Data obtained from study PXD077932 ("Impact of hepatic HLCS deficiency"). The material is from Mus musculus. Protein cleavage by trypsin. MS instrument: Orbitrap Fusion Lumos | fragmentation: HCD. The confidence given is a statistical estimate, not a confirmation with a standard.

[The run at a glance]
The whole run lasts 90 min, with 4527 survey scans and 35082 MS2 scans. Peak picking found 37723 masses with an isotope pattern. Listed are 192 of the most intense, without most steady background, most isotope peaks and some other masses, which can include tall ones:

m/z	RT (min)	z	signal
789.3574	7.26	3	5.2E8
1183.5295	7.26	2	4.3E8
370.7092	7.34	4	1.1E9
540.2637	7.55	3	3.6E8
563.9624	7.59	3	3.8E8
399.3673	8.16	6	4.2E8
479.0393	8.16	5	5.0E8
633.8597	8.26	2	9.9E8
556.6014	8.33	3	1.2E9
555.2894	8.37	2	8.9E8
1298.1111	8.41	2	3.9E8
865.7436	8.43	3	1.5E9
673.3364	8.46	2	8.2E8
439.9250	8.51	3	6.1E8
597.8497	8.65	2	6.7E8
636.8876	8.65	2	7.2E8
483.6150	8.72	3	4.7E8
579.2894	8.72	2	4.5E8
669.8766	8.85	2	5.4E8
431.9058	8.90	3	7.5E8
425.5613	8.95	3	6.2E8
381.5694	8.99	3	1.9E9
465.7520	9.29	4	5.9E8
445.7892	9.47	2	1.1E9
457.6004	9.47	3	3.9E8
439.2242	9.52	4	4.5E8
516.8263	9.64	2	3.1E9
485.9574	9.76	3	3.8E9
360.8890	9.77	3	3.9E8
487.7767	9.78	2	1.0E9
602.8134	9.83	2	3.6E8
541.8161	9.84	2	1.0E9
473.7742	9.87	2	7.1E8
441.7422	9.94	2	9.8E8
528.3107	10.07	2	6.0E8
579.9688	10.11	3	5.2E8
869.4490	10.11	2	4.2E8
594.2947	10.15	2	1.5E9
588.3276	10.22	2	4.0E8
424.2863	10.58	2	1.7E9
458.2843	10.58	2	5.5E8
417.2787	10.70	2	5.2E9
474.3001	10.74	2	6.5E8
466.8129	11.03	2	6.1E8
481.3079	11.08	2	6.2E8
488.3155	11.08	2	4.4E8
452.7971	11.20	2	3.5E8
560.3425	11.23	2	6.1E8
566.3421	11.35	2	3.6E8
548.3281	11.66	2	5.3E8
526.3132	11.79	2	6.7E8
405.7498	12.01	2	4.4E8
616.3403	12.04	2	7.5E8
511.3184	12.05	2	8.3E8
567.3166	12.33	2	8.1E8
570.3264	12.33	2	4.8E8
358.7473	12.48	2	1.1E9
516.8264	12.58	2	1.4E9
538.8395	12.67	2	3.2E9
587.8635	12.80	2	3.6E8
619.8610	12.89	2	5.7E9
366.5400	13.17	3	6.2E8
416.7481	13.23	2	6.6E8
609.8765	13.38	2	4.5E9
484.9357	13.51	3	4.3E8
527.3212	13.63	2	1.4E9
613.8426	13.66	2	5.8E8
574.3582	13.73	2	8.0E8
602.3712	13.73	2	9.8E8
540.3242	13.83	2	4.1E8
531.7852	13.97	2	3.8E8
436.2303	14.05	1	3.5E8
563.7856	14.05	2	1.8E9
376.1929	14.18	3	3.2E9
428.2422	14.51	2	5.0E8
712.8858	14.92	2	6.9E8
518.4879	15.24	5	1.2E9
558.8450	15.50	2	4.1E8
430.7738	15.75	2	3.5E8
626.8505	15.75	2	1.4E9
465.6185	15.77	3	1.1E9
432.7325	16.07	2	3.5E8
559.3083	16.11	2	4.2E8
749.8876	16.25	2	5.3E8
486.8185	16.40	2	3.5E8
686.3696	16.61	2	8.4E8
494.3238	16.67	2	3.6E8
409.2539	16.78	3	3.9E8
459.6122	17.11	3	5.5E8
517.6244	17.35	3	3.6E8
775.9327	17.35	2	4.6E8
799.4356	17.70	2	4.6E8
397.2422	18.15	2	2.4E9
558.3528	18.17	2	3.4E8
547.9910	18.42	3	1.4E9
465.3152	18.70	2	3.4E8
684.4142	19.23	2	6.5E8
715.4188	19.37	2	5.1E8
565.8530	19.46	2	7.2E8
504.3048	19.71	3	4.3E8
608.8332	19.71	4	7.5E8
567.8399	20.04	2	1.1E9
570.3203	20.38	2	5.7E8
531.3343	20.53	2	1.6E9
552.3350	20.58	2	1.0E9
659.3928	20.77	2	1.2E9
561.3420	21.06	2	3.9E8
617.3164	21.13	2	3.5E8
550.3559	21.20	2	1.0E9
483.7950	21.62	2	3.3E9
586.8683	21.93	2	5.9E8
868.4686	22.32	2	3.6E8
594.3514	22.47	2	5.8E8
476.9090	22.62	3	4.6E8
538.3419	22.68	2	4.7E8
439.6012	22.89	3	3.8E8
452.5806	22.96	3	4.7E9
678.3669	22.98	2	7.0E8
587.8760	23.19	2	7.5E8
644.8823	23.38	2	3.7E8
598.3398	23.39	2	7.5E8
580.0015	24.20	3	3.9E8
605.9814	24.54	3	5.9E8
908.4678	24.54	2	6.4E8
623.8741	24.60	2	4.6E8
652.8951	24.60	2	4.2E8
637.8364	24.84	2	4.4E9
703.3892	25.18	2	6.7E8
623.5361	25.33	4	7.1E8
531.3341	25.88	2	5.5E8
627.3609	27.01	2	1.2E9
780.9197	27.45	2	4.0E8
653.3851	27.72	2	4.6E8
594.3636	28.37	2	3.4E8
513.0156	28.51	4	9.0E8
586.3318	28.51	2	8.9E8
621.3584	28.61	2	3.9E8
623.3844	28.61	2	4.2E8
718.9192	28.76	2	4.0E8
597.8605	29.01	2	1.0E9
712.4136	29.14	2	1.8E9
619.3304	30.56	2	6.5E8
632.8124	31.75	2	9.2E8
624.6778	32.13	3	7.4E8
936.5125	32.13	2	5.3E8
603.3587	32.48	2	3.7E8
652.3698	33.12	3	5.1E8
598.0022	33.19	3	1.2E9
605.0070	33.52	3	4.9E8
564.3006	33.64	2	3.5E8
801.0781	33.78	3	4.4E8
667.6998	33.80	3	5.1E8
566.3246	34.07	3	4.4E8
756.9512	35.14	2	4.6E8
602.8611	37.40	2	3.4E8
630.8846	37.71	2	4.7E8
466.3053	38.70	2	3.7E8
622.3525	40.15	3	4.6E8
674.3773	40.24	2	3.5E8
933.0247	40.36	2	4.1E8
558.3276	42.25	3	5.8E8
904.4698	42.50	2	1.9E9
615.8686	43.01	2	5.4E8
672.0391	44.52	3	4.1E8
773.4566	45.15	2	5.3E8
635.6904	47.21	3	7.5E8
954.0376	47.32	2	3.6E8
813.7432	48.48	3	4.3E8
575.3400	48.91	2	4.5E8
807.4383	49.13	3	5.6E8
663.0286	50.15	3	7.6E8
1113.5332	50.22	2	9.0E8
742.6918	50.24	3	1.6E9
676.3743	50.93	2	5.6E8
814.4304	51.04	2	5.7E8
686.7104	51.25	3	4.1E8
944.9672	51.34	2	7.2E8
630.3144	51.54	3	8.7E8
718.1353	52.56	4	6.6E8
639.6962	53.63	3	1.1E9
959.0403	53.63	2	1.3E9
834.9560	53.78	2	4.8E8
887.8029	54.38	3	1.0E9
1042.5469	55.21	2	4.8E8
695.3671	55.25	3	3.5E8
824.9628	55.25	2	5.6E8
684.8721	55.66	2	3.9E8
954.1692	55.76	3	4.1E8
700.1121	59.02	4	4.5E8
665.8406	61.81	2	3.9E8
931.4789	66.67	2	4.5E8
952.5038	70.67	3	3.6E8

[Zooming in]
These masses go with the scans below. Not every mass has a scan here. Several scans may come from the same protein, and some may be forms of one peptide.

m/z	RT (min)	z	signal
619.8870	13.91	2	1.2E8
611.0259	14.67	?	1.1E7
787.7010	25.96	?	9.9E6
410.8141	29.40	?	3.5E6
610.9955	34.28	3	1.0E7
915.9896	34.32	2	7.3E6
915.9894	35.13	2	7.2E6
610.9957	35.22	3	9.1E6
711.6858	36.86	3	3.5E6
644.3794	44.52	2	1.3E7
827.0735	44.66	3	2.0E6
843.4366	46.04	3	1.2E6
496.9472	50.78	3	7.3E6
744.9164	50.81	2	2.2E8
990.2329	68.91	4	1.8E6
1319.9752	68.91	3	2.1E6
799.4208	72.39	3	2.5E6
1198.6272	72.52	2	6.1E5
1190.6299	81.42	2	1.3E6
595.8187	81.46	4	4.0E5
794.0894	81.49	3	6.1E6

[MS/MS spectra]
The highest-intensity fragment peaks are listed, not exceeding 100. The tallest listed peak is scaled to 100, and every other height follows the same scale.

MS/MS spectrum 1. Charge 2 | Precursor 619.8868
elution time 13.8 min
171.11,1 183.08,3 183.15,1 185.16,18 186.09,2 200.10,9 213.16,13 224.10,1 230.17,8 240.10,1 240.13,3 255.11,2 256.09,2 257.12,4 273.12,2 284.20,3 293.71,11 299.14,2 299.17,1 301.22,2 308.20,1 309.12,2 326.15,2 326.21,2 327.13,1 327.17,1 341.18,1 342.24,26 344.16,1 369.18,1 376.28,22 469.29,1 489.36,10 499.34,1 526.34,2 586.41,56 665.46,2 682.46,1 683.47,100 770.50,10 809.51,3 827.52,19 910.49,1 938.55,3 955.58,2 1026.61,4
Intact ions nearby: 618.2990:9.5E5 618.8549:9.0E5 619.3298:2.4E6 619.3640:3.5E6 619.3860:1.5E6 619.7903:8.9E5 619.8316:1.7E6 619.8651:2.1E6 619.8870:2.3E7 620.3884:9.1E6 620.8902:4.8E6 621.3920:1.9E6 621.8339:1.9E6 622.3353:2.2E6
Peptide candidates:
1. LVAQGSPPLK[TMT6plex] [0.99]
Matched peaks: 171.11 is int VA | 185.16 is a2 | 186.09 is int QG | 200.10 is int AQ | 213.16 is b2 | 230.17 is tag ion | 255.11 is int QGS-H2O | 257.12 is int AQG | 273.12 is int QGS | 284.20 is b3 | 299.17 is int VAQ | 308.20 is int PPL | 344.16 is int AQGS | 376.28 is y1 | 469.29 is y7-H2O²⁺ | 489.36 is y2 | 586.41 is y3 | 665.46 is y4-H2O | 683.47 is y4 | 770.50 is y5 | 809.51 is y6-H2O | 827.52 is y6 | 938.55 is y7-NH3 | 955.58 is y7 | 1026.61 is y8

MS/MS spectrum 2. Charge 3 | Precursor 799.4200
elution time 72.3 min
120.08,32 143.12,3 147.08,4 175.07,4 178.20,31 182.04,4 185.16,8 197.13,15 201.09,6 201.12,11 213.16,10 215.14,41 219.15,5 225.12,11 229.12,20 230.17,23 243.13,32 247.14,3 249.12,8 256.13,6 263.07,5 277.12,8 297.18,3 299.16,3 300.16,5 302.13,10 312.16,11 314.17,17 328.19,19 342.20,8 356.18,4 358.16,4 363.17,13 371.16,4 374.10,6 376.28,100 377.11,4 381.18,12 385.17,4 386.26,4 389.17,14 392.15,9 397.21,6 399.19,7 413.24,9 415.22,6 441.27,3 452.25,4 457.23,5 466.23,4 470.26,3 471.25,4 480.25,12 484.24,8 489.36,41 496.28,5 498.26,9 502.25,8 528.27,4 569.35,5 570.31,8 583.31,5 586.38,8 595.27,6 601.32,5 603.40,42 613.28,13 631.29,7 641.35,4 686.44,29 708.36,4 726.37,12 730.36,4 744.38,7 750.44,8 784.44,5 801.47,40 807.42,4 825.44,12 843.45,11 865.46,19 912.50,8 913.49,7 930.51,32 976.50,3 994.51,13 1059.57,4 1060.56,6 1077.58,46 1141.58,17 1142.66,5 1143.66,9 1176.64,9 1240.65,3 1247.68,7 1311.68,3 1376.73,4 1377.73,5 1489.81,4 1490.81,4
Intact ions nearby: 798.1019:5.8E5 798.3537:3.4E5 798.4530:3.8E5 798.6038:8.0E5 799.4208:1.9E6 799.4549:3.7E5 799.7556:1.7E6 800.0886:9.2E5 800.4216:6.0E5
Peptide candidates:
1. ELSSVDLVIEAVFEDM[Oxidation]NLK[TMT6plex] [0.99]
Matched peaks: 120.08 is imm. F | 147.08 is int SS-CO | 175.07 is int SS | 185.16 is int LV-CO | 201.09 is int EA | 201.12 is int LS | 213.16 is int LV | 215.14 is a2 | 219.15 is int VF-CO | 225.12 is b2-H2O | 229.12 is int DL | 230.17 is tag ion | 243.13 is b2 | 247.14 is int VF | 249.12 is int FE-CO | 263.07 is int DM[Oxidation] | 277.12 is int FE | 300.16 is int EAV | 302.13 is int SVD | 312.16 is b3-H2O | 314.17 is int IEA | 328.19 is int VDL | 342.20 is int VIE | 376.28 is y1 | 377.11 is int DM[Oxidation]N | 389.17 is int SSVD | 392.15 is int FED | 399.19 is b4-H2O | 413.24 is int VIEA | 415.22 is int SVDL | 441.27 is int DLVI | 489.36 is y2 | 498.26 is b5-H2O | 586.38 is y3-NH3 | 603.40 is y3 | 613.28 is b6-H2O | 631.29 is b6 | 686.44 is y4-CH4SO | 726.37 is b7-H2O | 744.38 is b7 | 750.44 is y4 | 801.47 is y5-CH4SO | 825.44 is b8-H2O | 843.45 is b8 | 865.46 is y5 | 930.51 is y6-CH4SO | 976.50 is y6-H2O | 994.51 is y6 | 1077.58 is y7-CH4SO | 1141.58 is y7 | 1176.64 is y8-CH4SO | 1240.65 is y8 | 1247.68 is y9-CH4SO | 1311.68 is y9 | 1376.73 is y10-CH4SO | 1377.73 is y10-CH4SO iso1 | 1489.81 is y11-CH4SO | 1490.81 is y11-CH4SO iso1

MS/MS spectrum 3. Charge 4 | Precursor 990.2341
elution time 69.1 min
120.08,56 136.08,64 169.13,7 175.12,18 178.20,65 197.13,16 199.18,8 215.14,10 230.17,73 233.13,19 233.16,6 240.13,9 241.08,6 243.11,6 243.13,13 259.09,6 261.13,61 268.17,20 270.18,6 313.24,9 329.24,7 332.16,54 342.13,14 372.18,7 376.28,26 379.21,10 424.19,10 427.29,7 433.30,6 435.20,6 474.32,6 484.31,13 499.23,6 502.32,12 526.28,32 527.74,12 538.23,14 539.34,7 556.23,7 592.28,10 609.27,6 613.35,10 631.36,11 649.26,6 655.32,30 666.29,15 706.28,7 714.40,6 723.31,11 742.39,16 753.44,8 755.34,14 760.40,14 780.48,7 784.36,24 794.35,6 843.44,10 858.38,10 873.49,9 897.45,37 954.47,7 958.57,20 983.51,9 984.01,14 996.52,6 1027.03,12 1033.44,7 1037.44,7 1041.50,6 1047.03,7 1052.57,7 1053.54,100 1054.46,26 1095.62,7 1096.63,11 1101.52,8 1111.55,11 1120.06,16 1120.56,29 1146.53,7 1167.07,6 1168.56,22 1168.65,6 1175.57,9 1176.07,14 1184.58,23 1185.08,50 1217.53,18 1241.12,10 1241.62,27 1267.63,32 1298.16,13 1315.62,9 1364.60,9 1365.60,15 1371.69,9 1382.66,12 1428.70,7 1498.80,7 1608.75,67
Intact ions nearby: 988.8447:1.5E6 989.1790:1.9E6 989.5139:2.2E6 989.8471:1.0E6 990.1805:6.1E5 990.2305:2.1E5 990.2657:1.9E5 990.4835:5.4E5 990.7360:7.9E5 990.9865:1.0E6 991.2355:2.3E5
Peptide candidates:
1. M[Oxidation]LAPYYNQGYFLIEEGSK[TMT6plex]PEDVDGVLEEFGFR [0.99]
Matched peaks: 120.08 is imm. F | 136.08 is imm. Y | 175.12 is y1 | 197.13 is b2-CH4SO | 215.14 is int IE-CO | 230.17 is tag ion | 233.13 is a2 | 241.08 is int EE-H2O | 243.11 is int NQ | 243.13 is int IE | 259.09 is int EE | 261.13 is b2 | 268.17 is b3-CH4SO | 270.18 is int GVL | 332.16 is b3 | 342.13 is int PED | 372.18 is int IEE | 379.21 is y3 | 424.19 is int PYY | 484.31 is int GSK[TMT6plex]-H2O | 502.32 is int GSK[TMT6plex] | 526.28 is y4 | 538.23 is int PYYN | 556.23 is int PEDVD | 592.28 is b5 | 631.36 is int EGSK[TMT6plex] | 655.32 is y5 | 666.29 is int PYYNQ | 723.31 is int PYYNQG | 755.34 is b6 | 784.36 is y6 | 897.45 is y7 | 983.51 is y15²⁺ | 984.01 is y15²⁺ iso1 | 996.52 is y8 | 1027.03 is y16²⁺ | 1037.44 is b9-NH3 | 1053.54 is y9 | 1054.46 is b9 | 1111.55 is y18-NH3²⁺ | 1120.06 is y18²⁺ | 1120.56 is y18²⁺ iso1 | 1167.07 is b18-NH3²⁺ | 1168.56 is y10 | 1176.07 is y19-NH3²⁺ | 1184.58 is y19²⁺ | 1185.08 is y19²⁺ iso1 | 1217.53 is b10 | 1241.12 is y20²⁺ | 1241.62 is y20²⁺ iso1 | 1267.63 is y11 | 1364.60 is b11 | 1365.60 is b11 iso1 | 1382.66 is y12 | 1608.75 is y14

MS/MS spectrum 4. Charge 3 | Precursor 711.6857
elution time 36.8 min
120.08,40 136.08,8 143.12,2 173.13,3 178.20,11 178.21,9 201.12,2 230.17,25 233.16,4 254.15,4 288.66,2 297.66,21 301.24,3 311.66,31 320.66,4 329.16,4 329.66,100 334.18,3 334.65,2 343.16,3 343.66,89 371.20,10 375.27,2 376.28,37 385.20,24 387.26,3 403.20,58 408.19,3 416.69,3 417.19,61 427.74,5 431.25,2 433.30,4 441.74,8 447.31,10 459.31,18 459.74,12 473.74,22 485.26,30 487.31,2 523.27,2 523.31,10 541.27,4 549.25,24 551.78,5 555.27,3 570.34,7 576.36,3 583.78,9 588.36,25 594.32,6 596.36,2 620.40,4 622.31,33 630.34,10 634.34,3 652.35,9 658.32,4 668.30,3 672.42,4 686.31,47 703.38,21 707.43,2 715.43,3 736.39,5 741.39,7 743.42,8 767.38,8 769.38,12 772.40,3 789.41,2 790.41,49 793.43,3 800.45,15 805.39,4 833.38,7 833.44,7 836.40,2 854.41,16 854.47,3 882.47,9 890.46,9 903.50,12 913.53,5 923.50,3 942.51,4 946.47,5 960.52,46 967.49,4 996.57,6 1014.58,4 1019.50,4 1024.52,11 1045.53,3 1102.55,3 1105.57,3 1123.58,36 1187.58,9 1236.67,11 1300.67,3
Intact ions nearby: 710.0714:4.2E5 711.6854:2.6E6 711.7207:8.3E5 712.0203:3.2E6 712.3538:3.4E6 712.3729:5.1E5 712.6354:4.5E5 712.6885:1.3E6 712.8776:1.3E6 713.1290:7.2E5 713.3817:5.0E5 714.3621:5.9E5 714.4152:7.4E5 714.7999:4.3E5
Peptide candidates:
1. [TMT6plex]-GM[Oxidation]DHFLYGLSDEM[Oxidation]K[TMT6plex] [0.99]
Matched peaks: 120.08 is imm. F | 136.08 is imm. Y | 230.17 is tag ion | 334.18 is int LYG | 334.65 is b4-H2O²⁺ | 343.66 is b4²⁺ | 376.28 is y1 | 408.19 is b5-H2O²⁺ | 417.19 is b5²⁺ | 459.31 is y2-CH4SO | 473.74 is b6²⁺ | 485.26 is b3-CH4SO | 523.31 is y2 | 549.25 is b3 | 555.27 is b7²⁺ | 583.78 is b8²⁺ | 588.36 is y3-CH4SO | 622.31 is b4-CH4SO | 634.34 is y3-H2O | 652.35 is y3 | 658.32 is a4 | 668.30 is b4-H2O | 686.31 is b4 | 703.38 is y4-CH4SO | 767.38 is y4 | 769.38 is b5-CH4SO | 790.41 is y5-CH4SO | 805.39 is a5 | 833.38 is b5 | 836.40 is y5-H2O | 854.41 is y5 | 882.47 is b6-CH4SO | 903.50 is y6-CH4SO | 946.47 is b6 | 960.52 is y7-CH4SO | 967.49 is y6 | 1024.52 is y7 | 1045.53 is b7-CH4SO | 1102.55 is b8-CH4SO | 1123.58 is y8-CH4SO | 1187.58 is y8 | 1236.67 is y9-CH4SO | 1300.67 is y9
Further peaks fit a co-eluting peptide: [TMT6plex]-GAGTGGLGLTVEGPC[Carbamidomethyl]EAK[TMT6plex]/3 at m/z 711.39, with 447.31 is y2 | 576.36 is y3 | 630.34 is b6 | 736.39 is y4 | 743.42 is b7 | 800.45 is b8 | 833.44 is y5 | 890.46 is y6 | 913.53 is b9 | 1014.58 is b10 | 1019.50 is y7

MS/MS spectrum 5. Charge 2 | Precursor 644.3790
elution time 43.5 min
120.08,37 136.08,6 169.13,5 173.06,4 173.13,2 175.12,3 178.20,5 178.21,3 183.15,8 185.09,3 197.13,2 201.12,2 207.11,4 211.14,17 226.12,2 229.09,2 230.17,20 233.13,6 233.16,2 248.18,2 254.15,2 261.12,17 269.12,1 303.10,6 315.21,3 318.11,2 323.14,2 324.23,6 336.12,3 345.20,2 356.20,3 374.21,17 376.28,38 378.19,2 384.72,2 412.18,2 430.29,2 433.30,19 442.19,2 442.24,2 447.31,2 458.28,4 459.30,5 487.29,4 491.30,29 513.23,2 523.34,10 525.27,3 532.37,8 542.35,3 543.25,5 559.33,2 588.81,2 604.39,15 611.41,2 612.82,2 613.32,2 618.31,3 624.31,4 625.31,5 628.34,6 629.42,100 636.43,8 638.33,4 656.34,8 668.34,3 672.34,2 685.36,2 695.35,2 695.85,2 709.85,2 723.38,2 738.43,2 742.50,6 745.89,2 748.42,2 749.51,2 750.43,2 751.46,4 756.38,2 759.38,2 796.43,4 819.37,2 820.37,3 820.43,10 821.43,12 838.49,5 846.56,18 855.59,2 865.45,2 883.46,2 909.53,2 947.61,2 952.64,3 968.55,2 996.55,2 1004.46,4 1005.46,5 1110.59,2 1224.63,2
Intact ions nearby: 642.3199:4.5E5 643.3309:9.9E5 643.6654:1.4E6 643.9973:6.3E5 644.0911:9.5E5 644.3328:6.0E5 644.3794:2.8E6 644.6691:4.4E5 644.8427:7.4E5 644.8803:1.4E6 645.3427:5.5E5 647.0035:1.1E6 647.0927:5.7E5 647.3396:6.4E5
Peptide candidates:
1. DPQTPLIFK[TMT6plex] [0.99]
Matched peaks: 120.08 is imm. F | 185.09 is a2 | 230.17 is tag ion | 323.14 is b3-H2O | 376.28 is y1 | 442.19 is b4 | 523.34 is y2 | 636.43 is y3 | 749.51 is y4 | 846.56 is y5 | 947.61 is y6

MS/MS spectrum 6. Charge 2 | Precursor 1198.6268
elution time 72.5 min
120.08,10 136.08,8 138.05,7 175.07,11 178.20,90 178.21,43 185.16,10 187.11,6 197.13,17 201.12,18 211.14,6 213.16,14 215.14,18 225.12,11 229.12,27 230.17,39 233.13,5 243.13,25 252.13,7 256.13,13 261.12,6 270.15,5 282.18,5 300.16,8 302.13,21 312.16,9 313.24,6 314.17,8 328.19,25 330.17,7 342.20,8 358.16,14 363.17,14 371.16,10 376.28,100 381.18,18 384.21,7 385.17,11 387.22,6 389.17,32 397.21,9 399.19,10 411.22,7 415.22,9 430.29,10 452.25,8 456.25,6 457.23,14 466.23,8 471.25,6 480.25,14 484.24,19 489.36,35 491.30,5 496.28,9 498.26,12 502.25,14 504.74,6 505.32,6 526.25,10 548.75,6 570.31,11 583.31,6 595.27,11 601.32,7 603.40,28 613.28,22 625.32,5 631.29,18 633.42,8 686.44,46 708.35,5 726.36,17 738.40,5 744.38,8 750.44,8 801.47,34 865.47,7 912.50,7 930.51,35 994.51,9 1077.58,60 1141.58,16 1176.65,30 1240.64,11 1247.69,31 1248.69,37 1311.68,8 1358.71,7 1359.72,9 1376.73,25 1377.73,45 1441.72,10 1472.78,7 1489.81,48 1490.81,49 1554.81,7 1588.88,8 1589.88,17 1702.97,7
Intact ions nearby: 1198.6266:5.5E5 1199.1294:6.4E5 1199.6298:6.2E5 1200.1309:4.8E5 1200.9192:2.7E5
Same neutral mass as scan 2, in a different charge state and at about the same time. Shared peaks include scan 2's y2, y3, y4, y5, y6, y7, y8 and y9.
Peptide candidates:
1. ELSSVDLVIEAVFEDM[Oxidation]NLK[TMT6plex] [0.99]
Matched peaks: 120.08 is imm. F | 215.14 is a2 | 225.12 is b2-H2O | 230.17 is tag ion | 243.13 is b2 | 300.16 is int EAV | 302.13 is int SVD | 312.16 is b3-H2O | 314.17 is int IEA | 328.19 is int VDL | 330.17 is b3 | 342.20 is int VIE | 376.28 is y1 | 387.22 is int LSSV | 389.17 is int SSVD | 399.19 is b4-H2O | 415.22 is int SVDL | 489.36 is y2 | 498.26 is b5-H2O | 603.40 is y3 | 613.28 is b6-H2O | 631.29 is b6 | 686.44 is y4-CH4SO | 726.36 is b7-H2O | 744.38 is b7 | 750.44 is y4 | 801.47 is y5-CH4SO | 865.47 is y5 | 930.51 is y6-CH4SO | 994.51 is y6 | 1077.58 is y7-CH4SO | 1141.58 is y7 | 1176.65 is y8-CH4SO | 1240.64 is y8 | 1247.69 is y9-CH4SO | 1248.69 is y9-CH4SO iso1 | 1311.68 is y9 | 1376.73 is y10-CH4SO | 1489.81 is y11-CH4SO | 1490.81 is y11-CH4SO iso1 | 1588.88 is y12-CH4SO

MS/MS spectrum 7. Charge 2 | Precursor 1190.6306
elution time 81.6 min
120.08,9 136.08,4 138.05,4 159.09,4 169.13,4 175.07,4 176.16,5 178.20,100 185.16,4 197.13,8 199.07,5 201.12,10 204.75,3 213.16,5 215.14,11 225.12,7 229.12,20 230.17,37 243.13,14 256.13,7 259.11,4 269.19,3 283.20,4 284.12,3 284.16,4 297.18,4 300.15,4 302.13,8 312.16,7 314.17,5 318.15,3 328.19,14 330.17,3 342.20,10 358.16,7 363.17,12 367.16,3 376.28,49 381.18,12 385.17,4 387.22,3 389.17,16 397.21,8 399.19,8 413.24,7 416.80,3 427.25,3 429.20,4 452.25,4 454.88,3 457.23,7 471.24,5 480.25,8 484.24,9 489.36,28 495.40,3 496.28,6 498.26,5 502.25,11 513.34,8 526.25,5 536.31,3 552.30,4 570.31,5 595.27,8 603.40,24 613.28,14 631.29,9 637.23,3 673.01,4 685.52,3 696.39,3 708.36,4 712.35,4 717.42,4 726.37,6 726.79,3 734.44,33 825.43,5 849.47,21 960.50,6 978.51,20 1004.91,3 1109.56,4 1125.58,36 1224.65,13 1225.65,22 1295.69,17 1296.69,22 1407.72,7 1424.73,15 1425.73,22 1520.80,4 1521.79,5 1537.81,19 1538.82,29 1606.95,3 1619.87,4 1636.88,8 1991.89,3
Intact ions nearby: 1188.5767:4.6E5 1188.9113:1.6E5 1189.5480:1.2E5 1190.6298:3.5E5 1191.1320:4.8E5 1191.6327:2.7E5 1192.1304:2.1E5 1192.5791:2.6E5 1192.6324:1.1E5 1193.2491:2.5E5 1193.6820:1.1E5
Compared with scan 2, this peptide measures about 15.99 Da lighter. Recurring here: that scan's b2, b6, y1, y2 and y3. Moved by the same mass: that scan's y4 to 734.44, y5 to 849.47, y6 to 978.51, y7 to 1125.58, y8 to 1224.65.
Peptide candidates:
1. ELSSVDLVIEAVFEDMNLK[TMT6plex] [0.99]
Matched peaks: 120.08 is imm. F | 175.07 is int SS | 185.16 is int LV-CO | 201.12 is int LS | 213.16 is int LV | 215.14 is a2 | 225.12 is b2-H2O | 229.12 is int DL | 230.17 is tag ion | 243.13 is b2 | 284.12 is int SVD-H2O | 300.15 is int EAV | 302.13 is int SVD | 312.16 is b3-H2O | 314.17 is int IEA | 328.19 is int VDL | 330.17 is b3 | 342.20 is int VIE | 376.28 is y1 | 387.22 is int LSSV | 389.17 is int SSVD | 399.19 is b4-H2O | 413.24 is int VIEA | 427.25 is int VDLV | 489.36 is y2 | 498.26 is b5-H2O | 603.40 is y3 | 613.28 is b6-H2O | 631.29 is b6 | 717.42 is y4-NH3 | 726.37 is b7-H2O | 734.44 is y4 | 825.43 is b8-H2O | 849.47 is y5 | 960.50 is y6-H2O | 978.51 is y6 | 1125.58 is y7 | 1224.65 is y8 | 1295.69 is y9 | 1296.69 is y9 iso1 | 1424.73 is y10 | 1425.73 is y10 iso1 | 1537.81 is y11 | 1538.82 is y11 iso1 | 1619.87 is y12-NH3 | 1636.88 is y12

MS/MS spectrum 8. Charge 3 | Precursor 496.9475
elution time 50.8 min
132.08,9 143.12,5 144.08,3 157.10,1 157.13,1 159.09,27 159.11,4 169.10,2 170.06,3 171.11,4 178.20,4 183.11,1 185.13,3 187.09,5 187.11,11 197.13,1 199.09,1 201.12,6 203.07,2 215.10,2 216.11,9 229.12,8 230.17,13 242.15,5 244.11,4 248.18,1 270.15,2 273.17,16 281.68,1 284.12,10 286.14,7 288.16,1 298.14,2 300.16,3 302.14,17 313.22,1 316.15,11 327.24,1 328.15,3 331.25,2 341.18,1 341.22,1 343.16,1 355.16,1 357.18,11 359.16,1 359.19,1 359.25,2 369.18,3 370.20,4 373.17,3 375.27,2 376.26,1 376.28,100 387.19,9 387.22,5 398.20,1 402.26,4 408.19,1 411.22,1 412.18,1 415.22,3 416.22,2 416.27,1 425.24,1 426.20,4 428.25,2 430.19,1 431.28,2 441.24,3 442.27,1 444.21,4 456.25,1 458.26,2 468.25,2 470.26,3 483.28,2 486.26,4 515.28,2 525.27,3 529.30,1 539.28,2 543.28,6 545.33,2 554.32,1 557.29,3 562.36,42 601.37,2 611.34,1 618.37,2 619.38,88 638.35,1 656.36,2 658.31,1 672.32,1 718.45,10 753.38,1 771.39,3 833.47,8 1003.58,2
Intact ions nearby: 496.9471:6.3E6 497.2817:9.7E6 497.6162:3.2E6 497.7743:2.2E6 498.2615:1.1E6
Peptide candidates:
1. VSDLAGLDVGWK[TMT6plex] [0.99]
Matched peaks: 143.12 is int GL-CO | 157.10 is int VG | 157.13 is int LA-CO | 159.09 is imm. W | 159.11 is a2 | 169.10 is b2-H2O | 171.11 is int GL | 185.13 is int LA | 187.11 is b2 | 201.12 is int DL-CO | 203.07 is int SD | 215.10 is int DV | 216.11 is int GW-CO | 229.12 is int DL | 230.17 is tag ion | 242.15 is int LAG | 244.11 is int GW | 273.17 is y2-NH3²⁺ | 281.68 is y2²⁺ | 284.12 is b3-H2O | 286.14 is int GLD | 298.14 is int SDL-H2O | 300.16 is int DLA | 302.14 is b3 | 316.15 is int SDL | 357.18 is int DLAG | 359.25 is y1-NH3 | 376.28 is y1 | 387.19 is int SDLA | 387.22 is a4 | 415.22 is b4 | 458.26 is a5 | 468.25 is b5-H2O | 486.26 is b5 | 515.28 is a6 | 525.27 is b6-H2O | 529.30 is y8-NH3²⁺ | 543.28 is b6 | 545.33 is y2-NH3 | 562.36 is y2 | 601.37 is y3-H2O | 619.38 is y3 | 638.35 is b7-H2O | 656.36 is b7 | 718.45 is y4 | 753.38 is b8-H2O | 771.39 is b8 | 833.47 is y5 | 1003.58 is y7

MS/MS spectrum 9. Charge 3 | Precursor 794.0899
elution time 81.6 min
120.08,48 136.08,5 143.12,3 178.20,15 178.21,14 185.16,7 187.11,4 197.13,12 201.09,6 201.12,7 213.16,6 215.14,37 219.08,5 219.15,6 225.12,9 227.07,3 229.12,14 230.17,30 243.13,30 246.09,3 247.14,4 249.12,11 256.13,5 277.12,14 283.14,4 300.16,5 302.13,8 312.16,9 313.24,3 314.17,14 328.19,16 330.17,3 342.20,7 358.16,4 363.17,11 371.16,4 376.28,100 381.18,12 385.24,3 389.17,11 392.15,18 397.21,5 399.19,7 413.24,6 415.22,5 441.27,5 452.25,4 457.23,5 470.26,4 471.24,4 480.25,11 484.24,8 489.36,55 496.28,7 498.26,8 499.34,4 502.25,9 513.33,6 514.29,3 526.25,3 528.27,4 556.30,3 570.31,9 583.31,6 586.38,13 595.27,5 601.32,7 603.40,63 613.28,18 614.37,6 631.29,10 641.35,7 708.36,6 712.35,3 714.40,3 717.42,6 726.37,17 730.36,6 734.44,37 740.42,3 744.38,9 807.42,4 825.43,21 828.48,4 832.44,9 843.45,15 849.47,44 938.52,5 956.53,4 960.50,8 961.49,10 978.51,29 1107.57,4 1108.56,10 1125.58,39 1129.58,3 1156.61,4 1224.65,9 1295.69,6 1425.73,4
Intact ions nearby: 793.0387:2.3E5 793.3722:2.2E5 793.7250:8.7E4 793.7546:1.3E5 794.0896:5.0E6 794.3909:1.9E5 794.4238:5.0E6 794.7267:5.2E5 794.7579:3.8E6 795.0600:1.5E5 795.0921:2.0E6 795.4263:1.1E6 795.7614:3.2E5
Same neutral mass as scan 7, in a different charge state and at about the same time. Shared peaks include scan 7's y2, y3, y4, y5, y6, y7, y8 and y9.
Peptide candidates:
1. ELSSVDLVIEAVFEDMNLK[TMT6plex] [0.99]
Matched peaks: 120.08 is imm. F | 185.16 is int LV-CO | 187.11 is int SV | 201.09 is int EA | 201.12 is int LS | 213.16 is int LV | 215.14 is a2 | 219.15 is int VF-CO | 225.12 is b2-H2O | 229.12 is int DL | 230.17 is tag ion | 243.13 is b2 | 246.09 is int MN | 247.14 is int VF | 249.12 is int FE-CO | 277.12 is int FE | 300.16 is int EAV | 302.13 is int SVD | 312.16 is b3-H2O | 314.17 is int IEA | 328.19 is int VDL | 330.17 is b3 | 342.20 is int VIE | 376.28 is y1 | 389.17 is int SSVD | 392.15 is int FED | 399.19 is b4-H2O | 413.24 is int VIEA | 415.22 is int SVDL | 441.27 is int DLVI | 489.36 is y2 | 498.26 is b5-H2O | 586.38 is y3-NH3 | 603.40 is y3 | 613.28 is b6-H2O | 631.29 is b6 | 717.42 is y4-NH3 | 726.37 is b7-H2O | 734.44 is y4 | 744.38 is b7 | 825.43 is b8-H2O | 832.44 is y5-NH3 | 843.45 is b8 | 849.47 is y5 | 938.52 is b9-H2O | 956.53 is b9 | 960.50 is y6-H2O | 961.49 is y6-NH3 | 978.51 is y6 | 1107.57 is y7-H2O | 1108.56 is y7-NH3 | 1125.58 is y7 | 1156.61 is b11 | 1224.65 is y8 | 1295.69 is y9

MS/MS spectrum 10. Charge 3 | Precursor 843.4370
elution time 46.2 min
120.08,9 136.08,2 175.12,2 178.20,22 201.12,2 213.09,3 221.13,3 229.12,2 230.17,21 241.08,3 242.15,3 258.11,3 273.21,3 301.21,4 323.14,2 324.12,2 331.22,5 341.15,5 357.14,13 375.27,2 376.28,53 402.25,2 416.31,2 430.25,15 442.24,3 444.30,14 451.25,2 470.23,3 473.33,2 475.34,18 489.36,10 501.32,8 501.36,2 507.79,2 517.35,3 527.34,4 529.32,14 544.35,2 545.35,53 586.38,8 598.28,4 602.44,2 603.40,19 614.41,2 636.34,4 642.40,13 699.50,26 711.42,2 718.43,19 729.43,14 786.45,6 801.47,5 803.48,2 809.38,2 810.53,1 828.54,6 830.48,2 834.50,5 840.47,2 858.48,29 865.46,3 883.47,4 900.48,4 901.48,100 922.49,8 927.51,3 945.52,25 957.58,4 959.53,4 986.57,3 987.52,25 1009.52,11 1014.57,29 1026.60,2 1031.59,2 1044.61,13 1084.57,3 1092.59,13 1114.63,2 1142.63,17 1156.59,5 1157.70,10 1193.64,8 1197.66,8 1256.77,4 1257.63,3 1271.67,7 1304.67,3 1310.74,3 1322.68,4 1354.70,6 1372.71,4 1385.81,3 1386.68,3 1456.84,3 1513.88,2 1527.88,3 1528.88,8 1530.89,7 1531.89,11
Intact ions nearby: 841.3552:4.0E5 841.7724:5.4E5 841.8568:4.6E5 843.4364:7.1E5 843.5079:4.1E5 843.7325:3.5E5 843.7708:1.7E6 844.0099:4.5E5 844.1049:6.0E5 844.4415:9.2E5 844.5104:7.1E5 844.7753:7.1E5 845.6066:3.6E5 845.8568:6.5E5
Peptide candidates:
1. [TMT6plex]-TLTPSGDLQETFSGM[Oxidation]DQVK[TMT6plex] [0.99]
Matched peaks: 120.08 is imm. F | 201.12 is int DL-CO | 229.12 is int DL | 230.17 is tag ion | 242.15 is int LQ | 258.11 is int QE | 331.22 is b1 | 357.14 is int PSGD | 376.28 is y1 | 416.31 is a2 | 444.30 is b2 | 470.23 is int PSGDL | 475.34 is y2 | 517.35 is a3 | 527.34 is b3-H2O | 545.35 is b3 | 586.38 is y3-NH3 | 598.28 is int PSGDLQ | 603.40 is y3 | 614.41 is a4 | 642.40 is b4 | 711.42 is b5-H2O | 718.43 is y4 | 729.43 is b5 | 786.45 is b6 | 801.47 is y5-CH4SO | 858.48 is y6-CH4SO | 865.46 is y5 | 883.47 is b7-H2O | 901.48 is b7 | 922.49 is y6 | 945.52 is y7-CH4SO | 986.57 is a8 | 1009.52 is y7 | 1014.57 is b8 | 1092.59 is y8-CH4SO | 1114.63 is a9 | 1142.63 is b9 | 1156.59 is y8 | 1193.64 is y9-CH4SO | 1257.63 is y9 | 1271.67 is b10 | 1322.68 is y10-CH4SO | 1354.70 is b11-H2O | 1372.71 is b11 | 1386.68 is y10

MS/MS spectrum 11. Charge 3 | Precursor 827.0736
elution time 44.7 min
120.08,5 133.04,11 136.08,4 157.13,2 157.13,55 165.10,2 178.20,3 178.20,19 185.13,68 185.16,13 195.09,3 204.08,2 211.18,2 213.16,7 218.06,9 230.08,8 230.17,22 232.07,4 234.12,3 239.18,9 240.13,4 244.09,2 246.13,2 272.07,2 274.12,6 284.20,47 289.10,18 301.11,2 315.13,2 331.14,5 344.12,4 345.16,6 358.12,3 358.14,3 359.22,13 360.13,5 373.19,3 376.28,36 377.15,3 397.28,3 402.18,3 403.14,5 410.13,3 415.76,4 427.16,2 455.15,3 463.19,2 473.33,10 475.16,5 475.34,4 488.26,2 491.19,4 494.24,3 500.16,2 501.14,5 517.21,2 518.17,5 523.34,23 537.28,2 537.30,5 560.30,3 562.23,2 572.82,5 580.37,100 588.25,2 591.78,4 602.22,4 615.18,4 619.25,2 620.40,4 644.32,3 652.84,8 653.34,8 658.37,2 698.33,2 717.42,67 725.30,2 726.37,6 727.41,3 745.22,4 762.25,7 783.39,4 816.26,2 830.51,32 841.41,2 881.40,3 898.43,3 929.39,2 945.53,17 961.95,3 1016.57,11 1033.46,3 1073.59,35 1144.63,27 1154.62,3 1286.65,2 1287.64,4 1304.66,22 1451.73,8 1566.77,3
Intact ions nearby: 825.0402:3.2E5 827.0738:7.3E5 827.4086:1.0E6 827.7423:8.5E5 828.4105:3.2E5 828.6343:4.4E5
Peptide candidates:
1. AIVIC[Carbamidomethyl]GANDNFC[Carbamidomethyl]AGADIHGFK[TMT6plex] [0.99]
Matched peaks: 120.08 is imm. F | 133.04 is imm. C(cam) | 157.13 is a2 | 185.13 is b2 | 185.16 is int IV-CO | 195.09 is int HG | 204.08 is int C[Carbamidomethyl]A-CO | 213.16 is int IV | 218.06 is int C[Carbamidomethyl]G | 230.08 is int ND | 230.17 is tag ion | 232.07 is int C[Carbamidomethyl]A | 244.09 is int GAD | 246.13 is int IC[Carbamidomethyl]-CO | 274.12 is int IC[Carbamidomethyl] | 284.20 is b3 | 289.10 is int C[Carbamidomethyl]GA | 301.11 is int AND | 315.13 is int AGAD | 331.14 is int IC[Carbamidomethyl]G | 344.12 is int NDN | 358.14 is int GAND | 359.22 is y4²⁺ | 360.13 is int C[Carbamidomethyl]AGA | 373.19 is int VIC[Carbamidomethyl] | 376.28 is y1 | 377.15 is int DNF | 397.28 is b4 | 402.18 is int IC[Carbamidomethyl]GA | 403.14 is int C[Carbamidomethyl]GAN | 415.76 is y5²⁺ | 491.19 is int NDNF | 523.34 is y2 | 537.30 is y8²⁺ | 572.82 is y9²⁺ | 580.37 is y3 | 644.32 is y10-NH3²⁺ | 652.84 is y10²⁺ | 653.34 is y10²⁺ iso1 | 717.42 is y4 | 726.37 is y11²⁺ | 783.39 is y12²⁺ | 830.51 is y5 | 945.53 is y6 | 961.95 is y16²⁺ | 1016.57 is y7 | 1033.46 is y17-NH3²⁺ | 1073.59 is y8 | 1144.63 is y9 | 1286.65 is y10-H2O | 1287.64 is y10-NH3 | 1304.66 is y10 | 1451.73 is y11

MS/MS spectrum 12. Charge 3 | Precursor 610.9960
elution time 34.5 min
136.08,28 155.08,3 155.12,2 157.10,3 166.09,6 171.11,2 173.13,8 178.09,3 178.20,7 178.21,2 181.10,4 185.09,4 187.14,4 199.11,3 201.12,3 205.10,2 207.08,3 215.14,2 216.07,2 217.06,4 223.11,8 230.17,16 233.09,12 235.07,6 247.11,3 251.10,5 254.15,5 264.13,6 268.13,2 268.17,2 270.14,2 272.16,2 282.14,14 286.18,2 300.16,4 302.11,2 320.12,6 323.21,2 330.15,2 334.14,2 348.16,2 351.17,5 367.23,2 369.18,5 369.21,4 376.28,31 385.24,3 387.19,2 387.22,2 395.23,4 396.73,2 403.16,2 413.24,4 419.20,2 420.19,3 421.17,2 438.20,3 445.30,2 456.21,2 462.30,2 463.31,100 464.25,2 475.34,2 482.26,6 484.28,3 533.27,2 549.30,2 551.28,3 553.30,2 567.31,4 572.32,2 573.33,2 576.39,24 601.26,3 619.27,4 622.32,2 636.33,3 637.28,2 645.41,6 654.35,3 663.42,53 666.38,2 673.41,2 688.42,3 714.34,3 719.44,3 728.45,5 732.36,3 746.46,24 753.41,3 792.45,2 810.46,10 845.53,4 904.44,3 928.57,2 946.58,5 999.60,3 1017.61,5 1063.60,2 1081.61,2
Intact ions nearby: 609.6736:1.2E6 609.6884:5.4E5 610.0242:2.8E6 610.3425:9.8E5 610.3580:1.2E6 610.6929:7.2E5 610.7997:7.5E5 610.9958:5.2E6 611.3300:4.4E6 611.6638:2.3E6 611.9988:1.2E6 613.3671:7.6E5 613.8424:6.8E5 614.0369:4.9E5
Peptide candidates:
1. YSSPTTIATVM[Oxidation]SLSK[TMT6plex] [0.99]
Matched peaks: 136.08 is imm. Y | 157.10 is int SP-CO | 171.11 is int PT-CO | 173.13 is int TV-CO | 181.10 is int PT-H2O | 185.09 is int SP | 187.14 is int TI-CO | 199.11 is int PT | 201.12 is int TV | 207.08 is int M[Oxidation]S-CO | 215.14 is int TI | 217.06 is int M[Oxidation]S-H2O | 223.11 is a2 | 230.17 is tag ion | 233.09 is b2-H2O | 235.07 is int M[Oxidation]S | 247.11 is int VM[Oxidation] | 251.10 is b2 | 254.15 is int ATV-H2O | 268.17 is int TIA-H2O | 272.16 is int ATV | 282.14 is int PTT-H2O | 286.18 is int TIA | 300.16 is int PTT | 320.12 is b3-H2O | 323.21 is y4-H2O²⁺ | 330.15 is int TVM[Oxidation]-H2O | 334.14 is int VM[Oxidation]S | 348.16 is int TVM[Oxidation] | 376.28 is y1 | 385.24 is int IATV | 387.19 is int SPTT | 387.22 is int TTIA | 396.73 is y5-H2O²⁺ | 413.24 is int PTTI | 419.20 is int ATVM[Oxidation] | 445.30 is y2-H2O | 463.31 is y2 | 484.28 is int PTTIA | 576.39 is y3 | 619.27 is b6-H2O | 637.28 is b6 | 645.41 is y4-H2O | 663.42 is y4 | 732.36 is b7-H2O | 746.46 is y5-CH4SO | 792.45 is y5-H2O | 810.46 is y5 | 845.53 is y6-CH4SO | 904.44 is b9-H2O | 946.58 is y7-CH4SO | 1017.61 is y8-CH4SO | 1063.60 is y8-H2O | 1081.61 is y8

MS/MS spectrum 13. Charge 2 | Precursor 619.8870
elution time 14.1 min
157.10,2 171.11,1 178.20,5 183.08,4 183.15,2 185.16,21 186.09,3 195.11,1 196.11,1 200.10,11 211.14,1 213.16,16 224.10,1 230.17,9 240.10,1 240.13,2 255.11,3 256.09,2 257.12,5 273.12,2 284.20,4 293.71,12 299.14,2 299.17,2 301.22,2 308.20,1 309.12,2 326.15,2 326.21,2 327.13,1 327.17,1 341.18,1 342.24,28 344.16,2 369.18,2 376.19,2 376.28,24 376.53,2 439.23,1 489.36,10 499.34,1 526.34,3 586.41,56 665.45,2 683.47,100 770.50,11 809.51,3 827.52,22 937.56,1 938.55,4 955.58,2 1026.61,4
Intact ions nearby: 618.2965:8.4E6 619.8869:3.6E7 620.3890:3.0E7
Same precursor as scan 1 and at about the same time. Shared peaks include scan 1's y1, y2, y3, y4, y5, y6, y7 and y8.
Peptide candidates:
1. LVAQGSPPLK[TMT6plex] [0.99]
Matched peaks: 171.11 is int VA | 183.15 is int PL-CO | 185.16 is a2 | 186.09 is int QG | 195.11 is int PP | 200.10 is int AQ | 211.14 is int PL | 213.16 is b2 | 230.17 is tag ion | 255.11 is int QGS-H2O | 257.12 is int AQG | 273.12 is int QGS | 284.20 is b3 | 299.17 is int VAQ | 308.20 is int PPL | 344.16 is int AQGS | 376.28 is y1 | 489.36 is y2 | 586.41 is y3 | 665.45 is y4-H2O | 683.47 is y4 | 770.50 is y5 | 809.51 is y6-H2O | 827.52 is y6 | 937.56 is y7-H2O | 938.55 is y7-NH3 | 955.58 is y7 | 1026.61 is y8

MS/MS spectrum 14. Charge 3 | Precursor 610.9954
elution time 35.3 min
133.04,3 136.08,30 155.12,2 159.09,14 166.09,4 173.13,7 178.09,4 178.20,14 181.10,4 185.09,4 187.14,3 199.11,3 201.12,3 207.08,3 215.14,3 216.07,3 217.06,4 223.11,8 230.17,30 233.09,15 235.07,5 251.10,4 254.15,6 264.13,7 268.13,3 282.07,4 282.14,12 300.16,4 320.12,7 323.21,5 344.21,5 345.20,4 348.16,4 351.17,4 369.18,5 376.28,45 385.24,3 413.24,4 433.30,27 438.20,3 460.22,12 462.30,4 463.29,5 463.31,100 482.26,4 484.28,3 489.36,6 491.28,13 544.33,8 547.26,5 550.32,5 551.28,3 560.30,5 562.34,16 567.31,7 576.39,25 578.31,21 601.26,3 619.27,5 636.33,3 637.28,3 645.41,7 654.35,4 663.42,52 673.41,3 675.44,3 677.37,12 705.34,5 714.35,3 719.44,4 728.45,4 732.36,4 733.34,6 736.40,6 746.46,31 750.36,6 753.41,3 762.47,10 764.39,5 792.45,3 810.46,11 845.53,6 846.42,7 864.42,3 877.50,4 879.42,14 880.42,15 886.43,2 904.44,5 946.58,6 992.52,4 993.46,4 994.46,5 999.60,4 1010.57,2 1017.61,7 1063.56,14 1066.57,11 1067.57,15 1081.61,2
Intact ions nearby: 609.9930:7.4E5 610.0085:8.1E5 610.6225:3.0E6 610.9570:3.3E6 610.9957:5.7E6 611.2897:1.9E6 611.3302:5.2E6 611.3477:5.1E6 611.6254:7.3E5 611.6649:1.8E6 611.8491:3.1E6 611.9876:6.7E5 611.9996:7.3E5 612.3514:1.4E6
The same precursor as scan 12. The peaks in common include that scan's b2, b6, y1, y2, y3, y4, y5 and y8.
Peptide candidates:
1. YSSPTTIATVM[Oxidation]SLSK[TMT6plex] [0.99]
Matched peaks: 136.08 is imm. Y | 223.11 is a2 | 230.17 is tag ion | 233.09 is b2-H2O | 251.10 is b2 | 282.14 is int PTT-H2O | 300.16 is int PTT | 320.12 is b3-H2O | 323.21 is y4-H2O²⁺ | 348.16 is int TVM[Oxidation] | 376.28 is y1 | 385.24 is int IATV | 413.24 is int PTTI | 463.31 is y2 | 484.28 is int PTTIA | 576.39 is y3 | 619.27 is b6-H2O | 637.28 is b6 | 645.41 is y4-H2O | 663.42 is y4 | 732.36 is b7-H2O | 746.46 is y5-CH4SO | 750.36 is b7 | 792.45 is y5-H2O | 810.46 is y5 | 845.53 is y6-CH4SO | 904.44 is b9-H2O | 946.58 is y7-CH4SO | 1010.57 is y7 | 1017.61 is y8-CH4SO | 1081.61 is y8

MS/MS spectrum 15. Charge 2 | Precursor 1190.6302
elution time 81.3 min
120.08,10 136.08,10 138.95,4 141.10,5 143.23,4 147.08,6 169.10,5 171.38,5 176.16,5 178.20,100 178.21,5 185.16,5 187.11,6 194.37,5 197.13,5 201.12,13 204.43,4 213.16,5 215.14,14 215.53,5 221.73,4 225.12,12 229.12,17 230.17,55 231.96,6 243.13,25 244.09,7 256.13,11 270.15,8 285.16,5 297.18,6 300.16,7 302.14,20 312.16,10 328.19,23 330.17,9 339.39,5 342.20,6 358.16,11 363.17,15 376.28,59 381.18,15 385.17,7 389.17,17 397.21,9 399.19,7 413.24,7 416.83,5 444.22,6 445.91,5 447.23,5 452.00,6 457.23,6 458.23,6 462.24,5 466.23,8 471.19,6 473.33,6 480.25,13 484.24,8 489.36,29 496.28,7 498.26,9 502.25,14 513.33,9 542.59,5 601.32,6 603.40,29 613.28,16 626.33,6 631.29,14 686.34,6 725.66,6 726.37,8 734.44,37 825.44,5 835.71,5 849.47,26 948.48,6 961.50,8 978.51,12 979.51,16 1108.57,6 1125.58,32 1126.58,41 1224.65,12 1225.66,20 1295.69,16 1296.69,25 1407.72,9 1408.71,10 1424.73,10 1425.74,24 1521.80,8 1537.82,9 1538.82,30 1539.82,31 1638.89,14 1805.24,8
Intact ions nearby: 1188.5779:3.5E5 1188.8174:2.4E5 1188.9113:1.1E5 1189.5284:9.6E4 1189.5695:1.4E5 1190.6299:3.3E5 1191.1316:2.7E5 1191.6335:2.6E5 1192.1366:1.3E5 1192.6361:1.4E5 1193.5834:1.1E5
The same precursor as scan 7 and at about the same time. Recurring here: that scan's y4, y5, y6, y7, y8, y9, y10 and y11.
Peptide candidates:
1. ELSSVDLVIEAVFEDMNLK[TMT6plex] [0.99]
Matched peaks: 120.08 is imm. F | 215.14 is a2 | 225.12 is b2-H2O | 230.17 is tag ion | 243.13 is b2 | 300.16 is int EAV | 302.14 is int SVD | 312.16 is b3-H2O | 328.19 is int VDL | 330.17 is b3 | 342.20 is int VIE | 376.28 is y1 | 389.17 is int SSVD | 399.19 is b4-H2O | 413.24 is int VIEA | 447.23 is int EAVF | 489.36 is y2 | 498.26 is b5-H2O | 603.40 is y3 | 613.28 is b6-H2O | 631.29 is b6 | 726.37 is b7-H2O | 734.44 is y4 | 825.44 is b8-H2O | 849.47 is y5 | 978.51 is y6 | 1125.58 is y7 | 1126.58 is y7 iso1 | 1224.65 is y8 | 1295.69 is y9 | 1296.69 is y9 iso1 | 1424.73 is y10 | 1537.82 is y11

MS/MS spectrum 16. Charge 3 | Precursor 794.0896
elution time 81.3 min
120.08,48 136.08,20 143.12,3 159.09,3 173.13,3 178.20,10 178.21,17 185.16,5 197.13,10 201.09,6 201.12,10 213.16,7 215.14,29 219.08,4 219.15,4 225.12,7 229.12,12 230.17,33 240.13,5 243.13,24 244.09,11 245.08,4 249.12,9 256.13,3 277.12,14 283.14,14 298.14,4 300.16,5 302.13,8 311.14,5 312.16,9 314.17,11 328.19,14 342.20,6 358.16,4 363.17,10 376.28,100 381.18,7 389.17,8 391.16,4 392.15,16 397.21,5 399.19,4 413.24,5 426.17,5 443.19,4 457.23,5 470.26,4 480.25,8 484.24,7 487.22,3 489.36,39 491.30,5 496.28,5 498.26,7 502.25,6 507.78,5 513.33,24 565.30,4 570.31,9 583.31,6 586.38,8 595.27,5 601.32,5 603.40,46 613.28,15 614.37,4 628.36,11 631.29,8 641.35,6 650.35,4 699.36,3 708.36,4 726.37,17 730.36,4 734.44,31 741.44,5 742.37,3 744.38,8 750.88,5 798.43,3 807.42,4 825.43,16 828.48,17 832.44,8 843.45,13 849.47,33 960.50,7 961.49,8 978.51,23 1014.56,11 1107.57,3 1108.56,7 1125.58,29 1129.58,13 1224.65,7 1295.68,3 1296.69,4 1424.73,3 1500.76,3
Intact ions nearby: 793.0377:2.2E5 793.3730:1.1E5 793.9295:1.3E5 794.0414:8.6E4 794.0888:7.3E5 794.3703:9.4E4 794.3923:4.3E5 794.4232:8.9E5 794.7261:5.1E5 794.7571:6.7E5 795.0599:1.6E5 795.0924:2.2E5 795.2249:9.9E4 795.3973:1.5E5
The same neutral mass as scan 7, in a different charge state and at about the same time. The peaks in common include scan 7's y3, y4, y5, y6, y7, y8, y9 and y10.
Peptide candidates:
1. ELSSVDLVIEAVFEDMNLK[TMT6plex] [0.99]
Matched peaks: 120.08 is imm. F | 173.13 is int LS-CO | 185.16 is int LV-CO | 201.09 is int EA | 201.12 is int LS | 213.16 is int LV | 215.14 is a2 | 225.12 is b2-H2O | 229.12 is int DL | 230.17 is tag ion | 243.13 is b2 | 245.08 is int ED | 249.12 is int FE-CO | 277.12 is int FE | 300.16 is int EAV | 302.13 is int SVD | 312.16 is b3-H2O | 314.17 is int IEA | 328.19 is int VDL | 342.20 is int VIE | 376.28 is y1 | 389.17 is int SSVD | 392.15 is int FED | 399.19 is b4-H2O | 413.24 is int VIEA | 489.36 is y2 | 498.26 is b5-H2O | 586.38 is y3-NH3 | 603.40 is y3 | 613.28 is b6-H2O | 631.29 is b6 | 726.37 is b7-H2O | 734.44 is y4 | 744.38 is b7 | 825.43 is b8-H2O | 832.44 is y5-NH3 | 843.45 is b8 | 849.47 is y5 | 960.50 is y6-H2O | 961.49 is y6-NH3 | 978.51 is y6 | 1107.57 is y7-H2O | 1108.56 is y7-NH3 | 1125.58 is y7 | 1224.65 is y8 | 1295.68 is y9 | 1296.69 is y9 iso1 | 1424.73 is y10

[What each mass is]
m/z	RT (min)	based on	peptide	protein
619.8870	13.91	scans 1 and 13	LVAQGSPPLK[TMT6plex]	Ehhadh
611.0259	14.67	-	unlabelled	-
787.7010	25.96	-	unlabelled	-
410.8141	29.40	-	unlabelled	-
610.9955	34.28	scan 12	YSSPTTIATVM[Oxidation]SLSK[TMT6plex]	Ehhadh
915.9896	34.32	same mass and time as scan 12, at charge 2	YSSPTTIATVM[Oxidation]SLSK[TMT6plex]	Ehhadh
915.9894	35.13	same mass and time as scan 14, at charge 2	YSSPTTIATVM[Oxidation]SLSK[TMT6plex]	Ehhadh
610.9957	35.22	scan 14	YSSPTTIATVM[Oxidation]SLSK[TMT6plex]	Ehhadh
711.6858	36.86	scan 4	[TMT6plex]-GM[Oxidation]DHFLYGLSDEM[Oxidation]K[TMT6plex]	Pitrm1
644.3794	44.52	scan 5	DPQTPLIFK[TMT6plex]	Pitrm1
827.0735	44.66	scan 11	AIVIC[Carbamidomethyl]GANDNFC[Carbamidomethyl]AGADIHGFK[TMT6plex]	Ehhadh
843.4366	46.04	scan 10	[TMT6plex]-TLTPSGDLQETFSGM[Oxidation]DQVK[TMT6plex]	Pitrm1
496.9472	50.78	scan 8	VSDLAGLDVGWK[TMT6plex]	Ehhadh
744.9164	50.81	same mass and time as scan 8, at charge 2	VSDLAGLDVGWK[TMT6plex]	Ehhadh
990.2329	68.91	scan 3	M[Oxidation]LAPYYNQGYFLIEEGSK[TMT6plex]PEDVDGVLEEFGFR	Ehhadh
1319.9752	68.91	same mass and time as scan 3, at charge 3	M[Oxidation]LAPYYNQGYFLIEEGSK[TMT6plex]PEDVDGVLEEFGFR	Ehhadh
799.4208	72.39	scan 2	ELSSVDLVIEAVFEDM[Oxidation]NLK[TMT6plex]	Ehhadh
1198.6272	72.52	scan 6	ELSSVDLVIEAVFEDM[Oxidation]NLK[TMT6plex]	Ehhadh
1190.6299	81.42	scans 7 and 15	ELSSVDLVIEAVFEDMNLK[TMT6plex]	Ehhadh
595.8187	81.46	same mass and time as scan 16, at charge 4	ELSSVDLVIEAVFEDMNLK[TMT6plex]	Ehhadh
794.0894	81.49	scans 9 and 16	ELSSVDLVIEAVFEDMNLK[TMT6plex]	Ehhadh

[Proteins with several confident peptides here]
- Scans 1, 2, 3, 6, 7, 8, 9, 11, 12, 13, 14, 15 and 16: 6 peptides of Peroxisomal bifunctional enzyme (Ehhadh, Q9DBM2). These scans cover residues 47-67, 366-384, 445-459, 479-510, 516-527 and 696-705 of its 718 residues.
- Scans 4, 5 and 10: 3 peptides of Presequence protease, mitochondrial (Pitrm1, Q8K411). These scans cover residues 191-199, 729-747 and 972-985 of its 1036 residues.